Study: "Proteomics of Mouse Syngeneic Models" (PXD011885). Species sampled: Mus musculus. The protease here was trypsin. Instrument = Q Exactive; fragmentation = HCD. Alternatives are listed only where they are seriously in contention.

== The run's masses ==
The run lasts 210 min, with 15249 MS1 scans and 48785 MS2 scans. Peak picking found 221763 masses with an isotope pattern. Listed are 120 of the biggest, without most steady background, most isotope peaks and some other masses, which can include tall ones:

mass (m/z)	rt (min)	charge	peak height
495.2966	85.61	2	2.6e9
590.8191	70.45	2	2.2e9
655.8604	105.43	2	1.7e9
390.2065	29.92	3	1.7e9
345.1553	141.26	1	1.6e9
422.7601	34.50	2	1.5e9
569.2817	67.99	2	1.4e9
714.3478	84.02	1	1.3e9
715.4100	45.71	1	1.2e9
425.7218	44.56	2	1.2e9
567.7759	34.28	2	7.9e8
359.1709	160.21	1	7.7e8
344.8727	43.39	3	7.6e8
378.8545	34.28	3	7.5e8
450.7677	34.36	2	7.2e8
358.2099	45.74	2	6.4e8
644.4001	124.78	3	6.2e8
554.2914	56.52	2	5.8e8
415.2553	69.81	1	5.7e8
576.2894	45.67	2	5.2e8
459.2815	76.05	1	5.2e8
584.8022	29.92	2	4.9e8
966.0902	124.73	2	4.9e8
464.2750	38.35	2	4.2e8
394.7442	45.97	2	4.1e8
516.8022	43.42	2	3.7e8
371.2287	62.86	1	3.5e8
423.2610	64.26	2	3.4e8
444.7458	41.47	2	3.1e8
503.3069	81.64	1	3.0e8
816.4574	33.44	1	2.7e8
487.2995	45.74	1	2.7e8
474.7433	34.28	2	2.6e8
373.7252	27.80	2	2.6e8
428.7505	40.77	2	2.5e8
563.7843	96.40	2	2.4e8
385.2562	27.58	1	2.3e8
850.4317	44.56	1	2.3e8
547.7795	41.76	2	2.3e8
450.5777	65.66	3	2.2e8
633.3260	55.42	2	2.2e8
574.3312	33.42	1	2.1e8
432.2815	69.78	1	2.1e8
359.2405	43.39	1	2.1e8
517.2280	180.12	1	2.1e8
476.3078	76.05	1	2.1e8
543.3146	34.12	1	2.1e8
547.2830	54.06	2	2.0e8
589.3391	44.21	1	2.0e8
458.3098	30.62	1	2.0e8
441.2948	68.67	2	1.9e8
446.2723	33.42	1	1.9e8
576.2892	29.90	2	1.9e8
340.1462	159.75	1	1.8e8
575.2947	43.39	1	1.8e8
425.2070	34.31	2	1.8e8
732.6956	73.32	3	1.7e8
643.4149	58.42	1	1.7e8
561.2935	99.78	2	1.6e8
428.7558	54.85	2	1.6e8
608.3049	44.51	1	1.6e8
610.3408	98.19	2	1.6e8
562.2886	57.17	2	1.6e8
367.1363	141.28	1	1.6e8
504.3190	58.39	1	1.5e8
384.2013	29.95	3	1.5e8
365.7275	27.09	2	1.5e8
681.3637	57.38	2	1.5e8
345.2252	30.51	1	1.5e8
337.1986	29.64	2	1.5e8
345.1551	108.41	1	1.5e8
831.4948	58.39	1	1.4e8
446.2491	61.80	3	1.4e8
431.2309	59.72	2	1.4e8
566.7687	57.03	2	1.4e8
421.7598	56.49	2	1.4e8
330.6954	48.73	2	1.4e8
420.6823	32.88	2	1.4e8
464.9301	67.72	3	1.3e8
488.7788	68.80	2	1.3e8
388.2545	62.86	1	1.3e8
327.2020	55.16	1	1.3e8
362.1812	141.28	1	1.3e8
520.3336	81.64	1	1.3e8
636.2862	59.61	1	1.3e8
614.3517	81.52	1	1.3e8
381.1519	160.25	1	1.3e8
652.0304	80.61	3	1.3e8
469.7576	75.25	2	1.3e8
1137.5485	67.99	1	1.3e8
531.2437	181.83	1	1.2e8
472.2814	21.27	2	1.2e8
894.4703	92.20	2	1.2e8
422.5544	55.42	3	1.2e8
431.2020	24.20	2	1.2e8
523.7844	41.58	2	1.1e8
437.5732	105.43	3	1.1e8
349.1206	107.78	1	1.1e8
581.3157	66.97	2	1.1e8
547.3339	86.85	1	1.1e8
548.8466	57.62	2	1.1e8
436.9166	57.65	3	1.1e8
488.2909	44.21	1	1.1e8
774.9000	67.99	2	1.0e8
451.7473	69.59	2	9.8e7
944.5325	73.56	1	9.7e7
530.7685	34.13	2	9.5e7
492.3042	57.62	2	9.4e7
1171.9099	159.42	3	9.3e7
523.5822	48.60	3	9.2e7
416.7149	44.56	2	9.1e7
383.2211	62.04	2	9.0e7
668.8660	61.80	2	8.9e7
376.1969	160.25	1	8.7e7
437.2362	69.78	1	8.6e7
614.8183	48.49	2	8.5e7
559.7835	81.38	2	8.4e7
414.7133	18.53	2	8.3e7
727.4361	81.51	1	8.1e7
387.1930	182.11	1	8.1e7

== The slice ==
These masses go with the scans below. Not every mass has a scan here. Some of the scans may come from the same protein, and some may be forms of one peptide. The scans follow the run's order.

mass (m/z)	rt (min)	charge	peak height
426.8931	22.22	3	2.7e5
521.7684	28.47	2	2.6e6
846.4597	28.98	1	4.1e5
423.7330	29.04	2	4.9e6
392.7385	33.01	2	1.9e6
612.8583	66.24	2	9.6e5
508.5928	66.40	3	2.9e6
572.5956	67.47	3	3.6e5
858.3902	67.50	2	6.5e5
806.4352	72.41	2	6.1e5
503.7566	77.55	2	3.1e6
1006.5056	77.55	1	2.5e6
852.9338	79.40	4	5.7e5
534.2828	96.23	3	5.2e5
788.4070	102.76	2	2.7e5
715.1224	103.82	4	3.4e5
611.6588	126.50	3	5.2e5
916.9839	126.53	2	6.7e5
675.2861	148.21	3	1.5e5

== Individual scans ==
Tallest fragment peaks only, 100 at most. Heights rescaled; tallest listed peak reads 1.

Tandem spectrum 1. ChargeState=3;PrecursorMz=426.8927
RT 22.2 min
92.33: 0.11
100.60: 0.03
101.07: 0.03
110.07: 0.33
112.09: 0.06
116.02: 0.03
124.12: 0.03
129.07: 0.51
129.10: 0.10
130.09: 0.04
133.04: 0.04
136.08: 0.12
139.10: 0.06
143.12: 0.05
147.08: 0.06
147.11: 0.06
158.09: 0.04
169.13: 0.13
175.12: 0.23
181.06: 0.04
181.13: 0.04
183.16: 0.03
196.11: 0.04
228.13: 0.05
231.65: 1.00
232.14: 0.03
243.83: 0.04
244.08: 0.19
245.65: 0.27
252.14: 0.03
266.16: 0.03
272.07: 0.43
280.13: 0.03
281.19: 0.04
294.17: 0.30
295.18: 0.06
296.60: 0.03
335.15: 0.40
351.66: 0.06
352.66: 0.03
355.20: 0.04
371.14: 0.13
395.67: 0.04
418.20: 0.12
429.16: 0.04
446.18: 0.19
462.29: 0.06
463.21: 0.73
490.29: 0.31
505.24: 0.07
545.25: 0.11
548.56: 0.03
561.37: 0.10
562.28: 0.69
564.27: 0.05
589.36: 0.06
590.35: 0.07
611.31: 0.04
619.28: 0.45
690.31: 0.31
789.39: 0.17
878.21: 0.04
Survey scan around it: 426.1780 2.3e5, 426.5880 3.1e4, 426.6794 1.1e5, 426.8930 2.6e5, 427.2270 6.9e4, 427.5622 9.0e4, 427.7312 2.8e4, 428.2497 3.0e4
What it could be:
1. RHPVVAGGSGEGR [90%]
Ions assigned: 619.28 [y7] | 110.07 [Imm-H] | 490.29 [b4] | 690.31 [y8] | 294.17 [b2] | 245.65 [b4 2+] | 175.12 [y1] | 789.39 [y9] | 418.20 [y4] | 505.24 [y5] | 112.09 [Imm-R-NH3] | 295.18 [b5 2+] | 462.29 [a4] | 589.36 [b5] | 228.13 [int. VAG] | 158.09 [y1-NH3] | 196.11 [b3 2+] | 232.14 [y2]

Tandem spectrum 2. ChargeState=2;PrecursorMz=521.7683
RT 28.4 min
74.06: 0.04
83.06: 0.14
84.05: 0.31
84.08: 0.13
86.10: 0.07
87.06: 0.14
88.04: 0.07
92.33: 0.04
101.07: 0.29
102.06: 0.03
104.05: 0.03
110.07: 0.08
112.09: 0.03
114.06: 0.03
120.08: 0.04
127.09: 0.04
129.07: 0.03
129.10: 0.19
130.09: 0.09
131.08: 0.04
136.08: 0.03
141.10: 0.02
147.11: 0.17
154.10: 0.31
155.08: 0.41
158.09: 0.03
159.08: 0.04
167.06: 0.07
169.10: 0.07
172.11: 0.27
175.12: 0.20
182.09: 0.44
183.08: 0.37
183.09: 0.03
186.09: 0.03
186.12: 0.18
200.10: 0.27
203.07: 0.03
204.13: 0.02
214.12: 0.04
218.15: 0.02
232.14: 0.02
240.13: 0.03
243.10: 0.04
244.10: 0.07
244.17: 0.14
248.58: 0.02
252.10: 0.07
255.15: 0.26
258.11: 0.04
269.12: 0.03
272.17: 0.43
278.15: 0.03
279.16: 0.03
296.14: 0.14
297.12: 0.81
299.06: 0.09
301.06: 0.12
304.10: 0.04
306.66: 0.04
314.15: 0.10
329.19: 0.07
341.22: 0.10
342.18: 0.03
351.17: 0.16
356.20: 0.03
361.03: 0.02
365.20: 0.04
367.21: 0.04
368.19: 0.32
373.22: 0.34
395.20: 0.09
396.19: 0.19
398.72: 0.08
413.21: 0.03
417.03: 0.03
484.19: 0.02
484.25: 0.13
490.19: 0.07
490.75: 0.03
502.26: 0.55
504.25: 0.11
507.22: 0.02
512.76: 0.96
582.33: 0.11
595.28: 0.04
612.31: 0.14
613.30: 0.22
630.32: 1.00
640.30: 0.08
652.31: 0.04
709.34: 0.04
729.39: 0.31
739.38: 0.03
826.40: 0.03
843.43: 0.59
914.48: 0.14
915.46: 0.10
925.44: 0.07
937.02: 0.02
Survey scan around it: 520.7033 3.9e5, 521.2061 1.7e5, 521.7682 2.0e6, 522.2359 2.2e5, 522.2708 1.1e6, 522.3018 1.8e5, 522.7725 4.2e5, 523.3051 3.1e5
What it could be:
1. QANVQETPR [99%]
Ions assigned: 630.32 [y5] | 512.76 [p-H2O 2+] | 297.12 [b3-NH3] | 843.43 [y7] | 502.26 [y4] | 182.09 [b2-H2O] | 272.17 [y2] | 183.08 [b2-NH3] | 373.22 [y3] | 729.39 [y6] | 84.05 [Imm-E-H2O] | 101.07 [a1] | 172.11 [a2] | 200.10 [b2] | 255.15 [y2-NH3] | 613.30 [y5-NH3] | 175.12 [y1] | 396.19 [b4-NH3] | 186.12 [int. NV-CO] | 612.31 [y5-H2O] | 296.14 [b3-H2O] | 87.06 [Imm-N] | 914.48 [y8] | 484.25 [y4-H2O] | 314.15 [b3] | 395.20 [b4-H2O] | 258.11 [int. QE] | 365.20 [y6 2+] | 214.12 [int. NV] | 306.66 [y5-H2O 2+] | 74.06 [Imm-T] | 826.40 [y7-NH3] | 158.09 [y1-NH3] | 413.21 [b4] | 102.06 [Imm-E] | 186.09 [int. AN] | 112.09 [Imm-R-NH3] | 342.18 [int. NVQ] | 356.20 [y3-NH3]

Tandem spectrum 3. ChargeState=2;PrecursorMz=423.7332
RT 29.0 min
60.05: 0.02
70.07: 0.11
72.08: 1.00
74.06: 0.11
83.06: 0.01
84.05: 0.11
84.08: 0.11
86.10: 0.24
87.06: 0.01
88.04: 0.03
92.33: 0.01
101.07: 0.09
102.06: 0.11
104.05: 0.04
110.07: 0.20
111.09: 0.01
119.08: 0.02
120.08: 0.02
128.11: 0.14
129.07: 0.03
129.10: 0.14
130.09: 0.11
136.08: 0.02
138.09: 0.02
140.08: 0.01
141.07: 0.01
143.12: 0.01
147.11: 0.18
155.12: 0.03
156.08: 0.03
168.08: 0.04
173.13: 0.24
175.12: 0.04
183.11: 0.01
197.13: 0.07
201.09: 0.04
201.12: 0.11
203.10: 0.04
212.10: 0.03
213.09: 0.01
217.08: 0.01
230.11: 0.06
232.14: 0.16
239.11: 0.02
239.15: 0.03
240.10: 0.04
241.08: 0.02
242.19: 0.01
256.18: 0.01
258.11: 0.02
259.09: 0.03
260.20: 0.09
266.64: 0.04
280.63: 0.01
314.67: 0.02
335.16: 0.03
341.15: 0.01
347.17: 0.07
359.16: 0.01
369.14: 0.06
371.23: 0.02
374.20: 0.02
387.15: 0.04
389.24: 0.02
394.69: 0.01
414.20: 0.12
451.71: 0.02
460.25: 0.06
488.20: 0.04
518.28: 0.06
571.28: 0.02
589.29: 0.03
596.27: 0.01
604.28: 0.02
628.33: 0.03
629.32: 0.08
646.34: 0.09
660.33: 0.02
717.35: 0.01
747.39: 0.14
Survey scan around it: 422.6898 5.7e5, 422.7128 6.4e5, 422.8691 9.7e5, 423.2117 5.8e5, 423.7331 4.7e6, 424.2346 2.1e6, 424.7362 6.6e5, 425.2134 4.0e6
What it could be:
1. VTQEEIK [95%]
Ions assigned: 72.08 [Imm-V] | 86.10 [Imm-L/I] | 173.13 [a2] | 147.11 [y1] | 747.39 [y6] | 129.10 [y1-H2O] | 201.12 [b2] | 84.08 [Imm-K-NH3] | 102.06 [Imm-E] | 84.05 [Imm-E-H2O] | 130.09 [y1-NH3] | 74.06 [Imm-T] | 260.20 [y2] | 646.34 [y5] | 101.07 [Imm-Q] | 629.32 [y5-NH3] | 518.28 [y4] | 369.14 [int. QEE-H2O] | 230.11 [int. TQ] | 387.15 [int. QEE] | 488.20 [int. TQEE] | 240.10 [int. QE-H2O] | 212.10 [int. TQ-H2O] | 259.09 [int. EE] | 628.33 [y5-H2O] | 389.24 [y3] | 374.20 [y6 2+] | 241.08 [int. EE-H2O] | 371.23 [y3-H2O] | 258.11 [int. QE] | 314.67 [y5-H2O 2+] | 341.15 [int. TQE-H2O] | 359.16 [int. TQE] | 183.11 [b2-H2O] | 242.19 [y2-H2O]
Apparently also in the isolation window: QGAEIDGR (2+, m/z 423.21): 175.12 [y1] | 232.14 [y2] | 347.17 [y3] | 460.25 [y4] | 589.29 [y5] | 660.33 [y6]

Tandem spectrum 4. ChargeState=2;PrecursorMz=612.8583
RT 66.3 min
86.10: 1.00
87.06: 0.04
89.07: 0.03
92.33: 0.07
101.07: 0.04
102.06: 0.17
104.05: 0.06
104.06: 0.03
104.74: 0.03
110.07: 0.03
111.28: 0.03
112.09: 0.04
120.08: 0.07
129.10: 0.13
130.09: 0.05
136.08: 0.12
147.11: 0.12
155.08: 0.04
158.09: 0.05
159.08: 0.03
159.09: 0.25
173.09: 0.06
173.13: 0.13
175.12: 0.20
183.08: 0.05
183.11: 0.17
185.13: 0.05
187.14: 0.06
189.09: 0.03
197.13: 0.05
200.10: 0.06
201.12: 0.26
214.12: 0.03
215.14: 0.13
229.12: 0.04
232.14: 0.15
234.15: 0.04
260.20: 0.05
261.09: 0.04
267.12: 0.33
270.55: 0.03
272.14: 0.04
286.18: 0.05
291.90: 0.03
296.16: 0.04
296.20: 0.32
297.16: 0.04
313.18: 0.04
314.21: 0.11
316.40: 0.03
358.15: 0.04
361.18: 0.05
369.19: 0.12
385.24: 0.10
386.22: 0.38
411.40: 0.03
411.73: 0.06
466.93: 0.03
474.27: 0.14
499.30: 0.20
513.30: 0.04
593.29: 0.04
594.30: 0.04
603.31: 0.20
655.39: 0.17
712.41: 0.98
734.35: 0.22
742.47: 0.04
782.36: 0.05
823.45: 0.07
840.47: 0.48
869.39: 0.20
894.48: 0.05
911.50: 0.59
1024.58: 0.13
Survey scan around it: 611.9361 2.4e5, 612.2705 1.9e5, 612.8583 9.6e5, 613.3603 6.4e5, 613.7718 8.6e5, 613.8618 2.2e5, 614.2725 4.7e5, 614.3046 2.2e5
What it could be:
1. TVINNKAHLSK [90%]
Ions assigned: 86.10 [Imm-L/I] | 911.50 [y8] | 296.20 [b3-H2O] | 201.12 [b2] | 183.11 [b2-H2O] | 129.10 [y1-H2O] | 173.13 [a2] | 1024.58 [y9] | 147.11 [y1] | 314.21 [b3] | 894.48 [y8-NH3] | 130.09 [y1-NH3] | 234.15 [y2] | 87.06 [Imm-N] | 110.07 [Imm-H]

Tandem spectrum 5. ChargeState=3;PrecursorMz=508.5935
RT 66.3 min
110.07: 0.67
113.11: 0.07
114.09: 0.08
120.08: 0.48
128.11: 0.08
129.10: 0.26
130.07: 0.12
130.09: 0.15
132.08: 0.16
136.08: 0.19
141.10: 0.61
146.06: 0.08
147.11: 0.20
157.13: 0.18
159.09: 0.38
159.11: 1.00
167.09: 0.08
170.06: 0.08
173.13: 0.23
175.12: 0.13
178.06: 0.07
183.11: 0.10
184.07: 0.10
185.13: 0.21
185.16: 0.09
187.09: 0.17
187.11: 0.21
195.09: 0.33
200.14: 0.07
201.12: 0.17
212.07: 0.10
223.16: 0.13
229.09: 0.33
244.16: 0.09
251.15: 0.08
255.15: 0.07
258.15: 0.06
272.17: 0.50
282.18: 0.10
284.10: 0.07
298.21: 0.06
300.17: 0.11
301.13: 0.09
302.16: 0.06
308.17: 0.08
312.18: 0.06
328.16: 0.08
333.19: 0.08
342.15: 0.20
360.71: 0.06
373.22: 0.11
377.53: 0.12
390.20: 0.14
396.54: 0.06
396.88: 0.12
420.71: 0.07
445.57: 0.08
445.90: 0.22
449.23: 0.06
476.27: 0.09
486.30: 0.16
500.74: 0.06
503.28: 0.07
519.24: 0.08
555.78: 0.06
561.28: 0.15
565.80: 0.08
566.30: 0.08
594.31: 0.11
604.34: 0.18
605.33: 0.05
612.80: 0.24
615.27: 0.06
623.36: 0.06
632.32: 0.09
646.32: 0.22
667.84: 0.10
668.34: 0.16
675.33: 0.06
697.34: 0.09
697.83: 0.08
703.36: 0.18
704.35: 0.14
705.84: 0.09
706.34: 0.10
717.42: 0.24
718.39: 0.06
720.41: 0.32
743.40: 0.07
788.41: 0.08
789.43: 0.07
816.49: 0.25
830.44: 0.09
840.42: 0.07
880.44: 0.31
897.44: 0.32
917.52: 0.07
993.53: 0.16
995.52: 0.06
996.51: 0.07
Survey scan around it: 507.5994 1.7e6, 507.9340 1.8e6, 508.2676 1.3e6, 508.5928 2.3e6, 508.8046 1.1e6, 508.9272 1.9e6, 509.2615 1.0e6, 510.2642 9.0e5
What it could be:
1. LWNNVGHALENEK [99%]
Ions assigned: 110.07 [Imm-H] | 272.17 [a2] | 159.09 [Imm-W] | 897.44 [y8] | 129.10 [y1-H2O] | 612.80 [y11 2+] | 147.11 [y1] | 703.36 [y6] | 187.09 [y3-NH3 2+] | 130.09 [y1-NH3] | 390.20 [y3] | 300.17 [b2] | 706.34 [y12 2+ isotope] | 705.84 [y12 2+] | 632.32 [y5] | 697.34 [y12-NH3 2+] | 519.24 [y4] | 328.16 [int. NNV] | 840.42 [y7] | 996.51 [y9] | 420.71 [y7 2+] | 258.15 [y2-H2O] | 555.78 [y10 2+] | 449.23 [y8 2+]

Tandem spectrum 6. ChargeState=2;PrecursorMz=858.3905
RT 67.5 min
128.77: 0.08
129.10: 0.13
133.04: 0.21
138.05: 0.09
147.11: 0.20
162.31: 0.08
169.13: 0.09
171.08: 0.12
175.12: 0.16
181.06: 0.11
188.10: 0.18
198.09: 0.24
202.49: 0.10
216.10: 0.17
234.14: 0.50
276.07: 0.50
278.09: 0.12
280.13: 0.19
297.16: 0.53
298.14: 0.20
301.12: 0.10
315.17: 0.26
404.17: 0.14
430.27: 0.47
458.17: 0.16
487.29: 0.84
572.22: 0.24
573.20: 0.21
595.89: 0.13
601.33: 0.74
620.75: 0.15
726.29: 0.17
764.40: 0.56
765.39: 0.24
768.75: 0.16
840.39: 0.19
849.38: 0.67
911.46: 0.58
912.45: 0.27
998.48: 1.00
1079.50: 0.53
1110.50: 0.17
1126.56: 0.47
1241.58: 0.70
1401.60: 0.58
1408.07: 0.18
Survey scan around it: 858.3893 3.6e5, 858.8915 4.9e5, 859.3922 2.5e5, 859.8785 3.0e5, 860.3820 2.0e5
What it could be:
1. QSVC[Carbamidomethyl]DQSFYNGPVSK [99%]
Ions assigned: 487.29 [y5] | 601.33 [y6] | 1241.58 [y11] | 849.38 [p-H2O 2+] | 911.46 [y8] | 1401.60 [y12] | 764.40 [y7] | 297.16 [b3-H2O] | 276.07 [int. C[Carbamidomethyl]D] | 234.14 [y2] | 1126.56 [y10] | 430.27 [y4] | 315.17 [b3] | 198.09 [b2-H2O] | 572.22 [b5-H2O] | 133.04 [Imm-C(cam)] | 573.20 [b5-NH3] | 298.14 [b3-NH3] | 147.11 [y1] | 188.10 [a2] | 216.10 [b2] | 458.17 [b4-NH3] | 129.10 [y1-H2O]

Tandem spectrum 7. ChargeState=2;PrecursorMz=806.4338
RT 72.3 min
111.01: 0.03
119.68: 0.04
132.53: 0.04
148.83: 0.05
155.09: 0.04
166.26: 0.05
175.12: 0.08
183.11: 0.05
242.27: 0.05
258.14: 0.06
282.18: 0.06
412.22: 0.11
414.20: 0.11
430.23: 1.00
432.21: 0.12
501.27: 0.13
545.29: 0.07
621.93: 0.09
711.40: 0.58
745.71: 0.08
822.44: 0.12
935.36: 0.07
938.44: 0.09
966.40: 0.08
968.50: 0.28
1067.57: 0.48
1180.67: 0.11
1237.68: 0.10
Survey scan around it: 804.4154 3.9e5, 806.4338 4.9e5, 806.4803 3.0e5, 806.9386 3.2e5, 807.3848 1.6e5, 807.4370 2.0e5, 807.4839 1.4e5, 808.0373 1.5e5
What it could be:
1. ISSSGIVEQPLAPADK [90%]
Ions assigned: 430.23 [y4] | 711.40 [y7] | 1067.57 [y10] | 968.50 [y9] | 501.27 [y5] | 432.21 [b5] | 822.44 [y8-NH3] | 414.20 [b5-H2O] | 412.22 [y4-H2O] | 1180.67 [y11] | 1237.68 [y12] | 545.29 [b6] | 282.18 [int. PLA] | 183.11 [b2-H2O]

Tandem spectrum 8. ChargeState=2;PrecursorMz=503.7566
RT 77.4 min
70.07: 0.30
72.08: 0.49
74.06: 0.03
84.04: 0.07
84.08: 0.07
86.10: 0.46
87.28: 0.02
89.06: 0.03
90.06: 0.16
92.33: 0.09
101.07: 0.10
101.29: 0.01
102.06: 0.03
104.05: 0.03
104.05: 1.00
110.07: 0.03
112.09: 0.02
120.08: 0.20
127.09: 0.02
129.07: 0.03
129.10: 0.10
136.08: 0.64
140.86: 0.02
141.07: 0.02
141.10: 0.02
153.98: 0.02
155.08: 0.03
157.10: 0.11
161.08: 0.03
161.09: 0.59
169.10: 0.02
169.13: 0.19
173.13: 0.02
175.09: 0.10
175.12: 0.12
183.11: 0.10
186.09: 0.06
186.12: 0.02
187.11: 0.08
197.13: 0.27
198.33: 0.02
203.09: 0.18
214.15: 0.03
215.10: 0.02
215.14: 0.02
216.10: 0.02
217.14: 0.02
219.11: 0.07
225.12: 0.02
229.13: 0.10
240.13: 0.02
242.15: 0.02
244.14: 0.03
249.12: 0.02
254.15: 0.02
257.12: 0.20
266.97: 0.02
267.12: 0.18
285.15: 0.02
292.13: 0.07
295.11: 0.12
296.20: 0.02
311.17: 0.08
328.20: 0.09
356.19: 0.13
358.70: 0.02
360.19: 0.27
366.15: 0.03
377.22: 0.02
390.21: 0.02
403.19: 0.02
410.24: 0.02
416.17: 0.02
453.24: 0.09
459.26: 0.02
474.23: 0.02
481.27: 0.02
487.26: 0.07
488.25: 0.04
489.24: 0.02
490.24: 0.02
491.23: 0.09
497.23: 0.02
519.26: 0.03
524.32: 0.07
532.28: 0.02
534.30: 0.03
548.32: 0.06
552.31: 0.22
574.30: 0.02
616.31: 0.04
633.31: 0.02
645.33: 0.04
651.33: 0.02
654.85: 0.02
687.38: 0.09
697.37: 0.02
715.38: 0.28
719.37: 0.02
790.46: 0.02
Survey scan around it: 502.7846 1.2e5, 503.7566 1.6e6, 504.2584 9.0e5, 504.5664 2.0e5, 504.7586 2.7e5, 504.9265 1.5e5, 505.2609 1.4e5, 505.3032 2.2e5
What it could be:
1. VGAGAPVYMAA [99%]
Ions assigned: 104.05 [Imm-M] | 136.08 [Imm-Y] | 161.09 [y2] | 72.08 [Imm-V] | 70.07 [Imm-P] | 715.38 [b8] | 360.19 [int. PVY] | 197.13 [int. PV] | 552.31 [b7] | 257.12 [int. GAGA] | 169.13 [int. PV-CO] | 267.12 [int. YM-CO] | 203.09 [int. MA] | 90.06 [y1] | 356.19 [b5] | 295.11 [int. YM] | 157.10 [b2] | 129.10 [a2] | 101.07 [int. GA-CO] | 175.09 [int. MA-CO] | 328.20 [a5] | 687.38 [a8] | 491.23 [int. PVYM] | 453.24 [b6] | 292.13 [y3] | 524.32 [a7] | 186.09 [int. GAG] | 129.07 [int. GA] | 366.15 [int. YMA] | 534.30 [b7-H2O] | 697.37 [b8-H2O] | 651.33 [y6] | 169.10 [int. AP] | 141.10 [int. AP-CO] | 285.15 [b4]

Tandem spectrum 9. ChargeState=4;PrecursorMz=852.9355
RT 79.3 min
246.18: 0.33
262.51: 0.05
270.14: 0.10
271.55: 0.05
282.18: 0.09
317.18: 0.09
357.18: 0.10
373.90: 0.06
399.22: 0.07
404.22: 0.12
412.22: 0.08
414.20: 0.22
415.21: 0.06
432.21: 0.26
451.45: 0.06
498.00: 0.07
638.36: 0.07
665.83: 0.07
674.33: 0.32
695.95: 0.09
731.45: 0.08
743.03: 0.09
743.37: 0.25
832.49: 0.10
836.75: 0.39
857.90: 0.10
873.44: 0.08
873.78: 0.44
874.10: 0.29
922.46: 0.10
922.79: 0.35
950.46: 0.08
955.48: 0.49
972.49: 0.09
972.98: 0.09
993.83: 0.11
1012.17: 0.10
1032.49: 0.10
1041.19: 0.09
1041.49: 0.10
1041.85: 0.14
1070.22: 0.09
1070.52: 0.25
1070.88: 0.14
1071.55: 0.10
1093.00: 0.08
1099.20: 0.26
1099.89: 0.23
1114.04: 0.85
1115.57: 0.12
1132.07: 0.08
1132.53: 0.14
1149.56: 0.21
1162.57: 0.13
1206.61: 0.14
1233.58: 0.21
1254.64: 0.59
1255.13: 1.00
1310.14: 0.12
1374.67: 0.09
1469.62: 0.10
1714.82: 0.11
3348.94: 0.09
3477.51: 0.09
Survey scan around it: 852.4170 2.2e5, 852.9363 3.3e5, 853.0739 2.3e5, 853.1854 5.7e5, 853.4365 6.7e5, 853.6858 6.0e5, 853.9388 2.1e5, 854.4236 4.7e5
What it could be:
1. ISSSGIVEQPLAPADKTPGTEEREEIPSEDVK [90%]
Ions assigned: 1114.04 [y20 2+] | 1254.64 [y23 2+] | 955.48 [y26 3+] | 836.75 [y23 3+] | 246.18 [y2] | 674.33 [y6] | 1099.20 [y31 3+] | 432.21 [b5] | 414.20 [b5-H2O] | 1149.56 [y21 2+] | 1310.14 [y24-NH3 2+] | 404.22 [a5] | 1714.82 [y15] | 1012.17 [y28 3+] | 270.14 [b3-H2O] | 857.90 [y15 2+] | 922.46 [y25 3+] | 357.18 [b4-H2O] | 972.49 [y17 2+] | 1374.67 [y25-NH3 2+] | 282.18 [int. PLA] | 1041.19 [y29 3+] | 1070.22 [y30 3+] | 743.03 [y20 3+] | 412.22 [int. PADK] | 665.83 [y11 2+]

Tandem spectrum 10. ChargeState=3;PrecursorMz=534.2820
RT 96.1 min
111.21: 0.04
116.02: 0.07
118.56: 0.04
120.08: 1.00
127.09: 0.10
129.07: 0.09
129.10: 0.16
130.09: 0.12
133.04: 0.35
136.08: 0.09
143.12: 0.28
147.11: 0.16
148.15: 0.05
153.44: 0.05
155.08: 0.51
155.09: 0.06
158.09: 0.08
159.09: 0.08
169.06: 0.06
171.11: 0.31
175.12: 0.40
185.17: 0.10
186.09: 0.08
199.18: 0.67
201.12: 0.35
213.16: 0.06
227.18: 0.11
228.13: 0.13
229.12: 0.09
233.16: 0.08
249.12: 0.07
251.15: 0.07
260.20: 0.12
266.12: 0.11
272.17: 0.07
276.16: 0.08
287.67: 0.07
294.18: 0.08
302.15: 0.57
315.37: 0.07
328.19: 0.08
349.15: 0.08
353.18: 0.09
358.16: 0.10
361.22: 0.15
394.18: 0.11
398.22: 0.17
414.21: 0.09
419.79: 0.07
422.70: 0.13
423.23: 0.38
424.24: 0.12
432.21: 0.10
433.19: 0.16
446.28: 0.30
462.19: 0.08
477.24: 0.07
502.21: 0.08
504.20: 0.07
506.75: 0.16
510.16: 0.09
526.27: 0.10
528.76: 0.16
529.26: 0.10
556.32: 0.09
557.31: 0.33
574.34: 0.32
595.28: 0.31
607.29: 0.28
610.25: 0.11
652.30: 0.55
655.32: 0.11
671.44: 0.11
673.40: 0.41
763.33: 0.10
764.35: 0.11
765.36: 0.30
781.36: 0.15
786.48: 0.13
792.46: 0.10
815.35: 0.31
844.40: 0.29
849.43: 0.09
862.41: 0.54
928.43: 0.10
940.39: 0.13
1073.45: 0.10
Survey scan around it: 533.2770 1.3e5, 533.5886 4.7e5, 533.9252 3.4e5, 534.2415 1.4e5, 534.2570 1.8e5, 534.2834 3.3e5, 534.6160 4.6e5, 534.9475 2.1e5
What it could be:
1. FIHQEC[Carbamidomethyl]LVQWLK [99%]
Ions assigned: 120.08 [Imm-F] | 673.40 [y5] | 133.04 [Imm-C(cam)] | 557.31 [y4-NH3] | 574.34 [y4] | 815.35 [b6] | 446.28 [y3] | 398.22 [b3] | 147.11 [y1] | 129.10 [y1-H2O] | 786.48 [y6] | 260.20 [y2] | 130.09 [y1-NH3] | 655.32 [b5] | 526.27 [b4] | 928.43 [b7] | 556.32 [y4-H2O] | 414.21 [int. VQW] | 233.16 [a2] | 159.09 [Imm-W] | 287.67 [y4 2+]
Apparently also in the isolation window: AVLVDLEPGTMDSVR (3+, m/z 534.61): 171.11 [b2] | 175.12 [y1] | 361.22 [y3] | 607.29 [y5] | 765.36 [y7] | 862.41 [y8]

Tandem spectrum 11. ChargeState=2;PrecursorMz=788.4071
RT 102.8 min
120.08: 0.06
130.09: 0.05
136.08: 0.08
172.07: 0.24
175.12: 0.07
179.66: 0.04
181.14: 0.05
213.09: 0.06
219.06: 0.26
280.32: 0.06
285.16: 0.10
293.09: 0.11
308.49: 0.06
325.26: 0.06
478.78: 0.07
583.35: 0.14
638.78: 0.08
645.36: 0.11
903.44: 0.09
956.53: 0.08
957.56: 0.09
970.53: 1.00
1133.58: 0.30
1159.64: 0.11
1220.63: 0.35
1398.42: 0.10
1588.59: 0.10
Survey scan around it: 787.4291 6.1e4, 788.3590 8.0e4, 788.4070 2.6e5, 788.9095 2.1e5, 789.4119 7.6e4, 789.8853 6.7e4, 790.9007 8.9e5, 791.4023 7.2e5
What it could be:
1. GNLASYPIDELVER [99%]
Ions assigned: 970.53 [y8] | 1133.58 [y9] | 172.07 [b2] | 645.36 [y5] | 285.16 [b3] | 136.08 [Imm-Y] | 175.12 [y1]

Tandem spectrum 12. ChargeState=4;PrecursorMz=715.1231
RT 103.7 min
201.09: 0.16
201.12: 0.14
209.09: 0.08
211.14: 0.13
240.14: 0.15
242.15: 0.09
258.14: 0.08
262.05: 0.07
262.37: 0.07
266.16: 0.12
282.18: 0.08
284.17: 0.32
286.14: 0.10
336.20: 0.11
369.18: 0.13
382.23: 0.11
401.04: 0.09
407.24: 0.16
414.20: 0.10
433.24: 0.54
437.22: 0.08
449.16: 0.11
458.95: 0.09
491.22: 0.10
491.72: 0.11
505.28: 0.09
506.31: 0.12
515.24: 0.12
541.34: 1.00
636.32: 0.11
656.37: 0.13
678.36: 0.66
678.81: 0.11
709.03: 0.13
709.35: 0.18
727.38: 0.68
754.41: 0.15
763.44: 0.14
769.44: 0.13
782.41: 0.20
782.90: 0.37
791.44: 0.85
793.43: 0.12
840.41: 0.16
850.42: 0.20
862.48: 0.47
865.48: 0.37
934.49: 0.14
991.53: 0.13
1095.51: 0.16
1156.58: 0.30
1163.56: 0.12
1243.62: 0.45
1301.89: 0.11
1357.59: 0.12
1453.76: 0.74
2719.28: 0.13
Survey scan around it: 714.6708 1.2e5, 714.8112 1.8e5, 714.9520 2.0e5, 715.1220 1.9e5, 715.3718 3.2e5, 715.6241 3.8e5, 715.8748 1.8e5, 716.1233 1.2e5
What it could be: no reliable match

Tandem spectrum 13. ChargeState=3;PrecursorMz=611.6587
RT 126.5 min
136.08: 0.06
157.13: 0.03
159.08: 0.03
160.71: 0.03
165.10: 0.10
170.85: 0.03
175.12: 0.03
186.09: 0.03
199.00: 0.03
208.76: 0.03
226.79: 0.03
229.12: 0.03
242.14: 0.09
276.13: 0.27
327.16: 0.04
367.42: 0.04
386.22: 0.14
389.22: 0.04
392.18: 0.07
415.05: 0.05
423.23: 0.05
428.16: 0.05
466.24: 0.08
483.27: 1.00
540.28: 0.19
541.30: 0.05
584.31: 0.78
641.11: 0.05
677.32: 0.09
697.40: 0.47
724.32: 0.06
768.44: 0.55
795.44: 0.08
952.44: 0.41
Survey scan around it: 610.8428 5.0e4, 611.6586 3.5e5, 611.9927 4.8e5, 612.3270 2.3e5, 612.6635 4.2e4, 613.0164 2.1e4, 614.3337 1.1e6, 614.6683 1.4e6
What it could be:
1. FQIGDYLDIAITPPNR [99%]
Ions assigned: 483.27 [y4] | 584.31 [y5] | 768.44 [y7] | 697.40 [y6] | 952.44 [b8] | 276.13 [b2] | 386.22 [y3] | 242.14 [y4 2+] | 466.24 [y4-NH3] | 392.18 [int. DYL] | 136.08 [Imm-Y] | 724.32 [b6] | 389.22 [b3] | 175.12 [y1] | 229.12 [int. LD]

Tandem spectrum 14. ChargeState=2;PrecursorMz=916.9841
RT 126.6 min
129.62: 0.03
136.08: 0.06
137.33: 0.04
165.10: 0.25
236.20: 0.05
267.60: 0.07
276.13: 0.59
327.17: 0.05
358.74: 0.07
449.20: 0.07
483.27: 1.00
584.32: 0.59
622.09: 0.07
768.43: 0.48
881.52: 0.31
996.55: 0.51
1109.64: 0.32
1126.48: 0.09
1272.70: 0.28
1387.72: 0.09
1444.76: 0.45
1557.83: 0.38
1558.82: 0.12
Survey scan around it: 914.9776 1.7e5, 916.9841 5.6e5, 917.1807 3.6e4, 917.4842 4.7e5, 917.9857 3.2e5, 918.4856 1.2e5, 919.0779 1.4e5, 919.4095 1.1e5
Same neutral mass as scan 13, at another charge and at about the same time. Shared peaks include that scan's b2, y4, y5 and y7.
What it could be:
1. FQIGDYLDIAITPPNR [99%]
Ions assigned: 483.27 [y4] | 584.32 [y5] | 276.13 [b2] | 996.55 [y9] | 768.43 [y7] | 1444.76 [y13] | 1557.83 [y14] | 1109.64 [y10] | 881.52 [y8] | 1272.70 [y11] | 1387.72 [y12] | 449.20 [int. IGDY] | 136.08 [Imm-Y]

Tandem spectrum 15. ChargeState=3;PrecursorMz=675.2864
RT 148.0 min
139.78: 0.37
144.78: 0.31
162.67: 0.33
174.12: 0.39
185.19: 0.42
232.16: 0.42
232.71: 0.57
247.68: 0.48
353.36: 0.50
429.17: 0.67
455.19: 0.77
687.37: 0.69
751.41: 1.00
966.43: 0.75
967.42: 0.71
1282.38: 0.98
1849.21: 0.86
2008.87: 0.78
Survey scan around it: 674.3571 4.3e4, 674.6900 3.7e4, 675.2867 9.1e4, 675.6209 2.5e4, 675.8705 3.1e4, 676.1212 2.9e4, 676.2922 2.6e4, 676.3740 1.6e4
What it could be: no confident match

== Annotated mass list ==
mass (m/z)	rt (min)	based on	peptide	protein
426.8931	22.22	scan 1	RHPVVAGGSGEGR	Larp1
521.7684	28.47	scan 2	QANVQETPR	Smpdl3b
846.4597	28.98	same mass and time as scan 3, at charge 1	VTQEEIK	Sap18
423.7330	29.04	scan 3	VTQEEIK	Sap18
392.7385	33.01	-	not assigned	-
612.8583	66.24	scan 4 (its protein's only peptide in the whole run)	TVINNKAHLSK	Spag1 (rests on one peptide)
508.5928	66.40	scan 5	LWNNVGHALENEK	Tmtc3
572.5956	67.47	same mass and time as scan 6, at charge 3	QSVC[Carbamidomethyl]DQSFYNGPVSK	Elovl6
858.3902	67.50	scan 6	QSVC[Carbamidomethyl]DQSFYNGPVSK	Elovl6
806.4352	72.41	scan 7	ISSSGIVEQPLAPADK	Tmtc3
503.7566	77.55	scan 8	VGAGAPVYMAA	Hist2h2aa1 (or a close relative)
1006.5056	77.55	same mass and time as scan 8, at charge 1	VGAGAPVYMAA	Hist2h2aa1 (or a close relative)
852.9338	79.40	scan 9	ISSSGIVEQPLAPADKTPGTEEREEIPSEDVK	Tmtc3
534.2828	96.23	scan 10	FIHQEC[Carbamidomethyl]LVQWLK	Marchf6
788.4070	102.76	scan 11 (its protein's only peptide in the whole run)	GNLASYPIDELVER	Cdkal1 (rests on one peptide)
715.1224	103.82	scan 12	not assigned	-
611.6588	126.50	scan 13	FQIGDYLDIAITPPNR	Sap18
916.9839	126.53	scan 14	FQIGDYLDIAITPPNR	Sap18
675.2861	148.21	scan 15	not assigned	-

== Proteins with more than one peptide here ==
- Scans 3, 13 and 14: 2 peptides of Histone deacetylase complex subunit SAP18 (Sap18, O55128). These scans cover residues 7-13 and 127-142 of its 153 residues.
- Scans 5, 7 and 9: 3 peptides of Protein O-mannosyl-transferase TMTC3 (Tmtc3, Q8BRH0). These scans cover residues 453-465 and 823-854 of its 920 residues.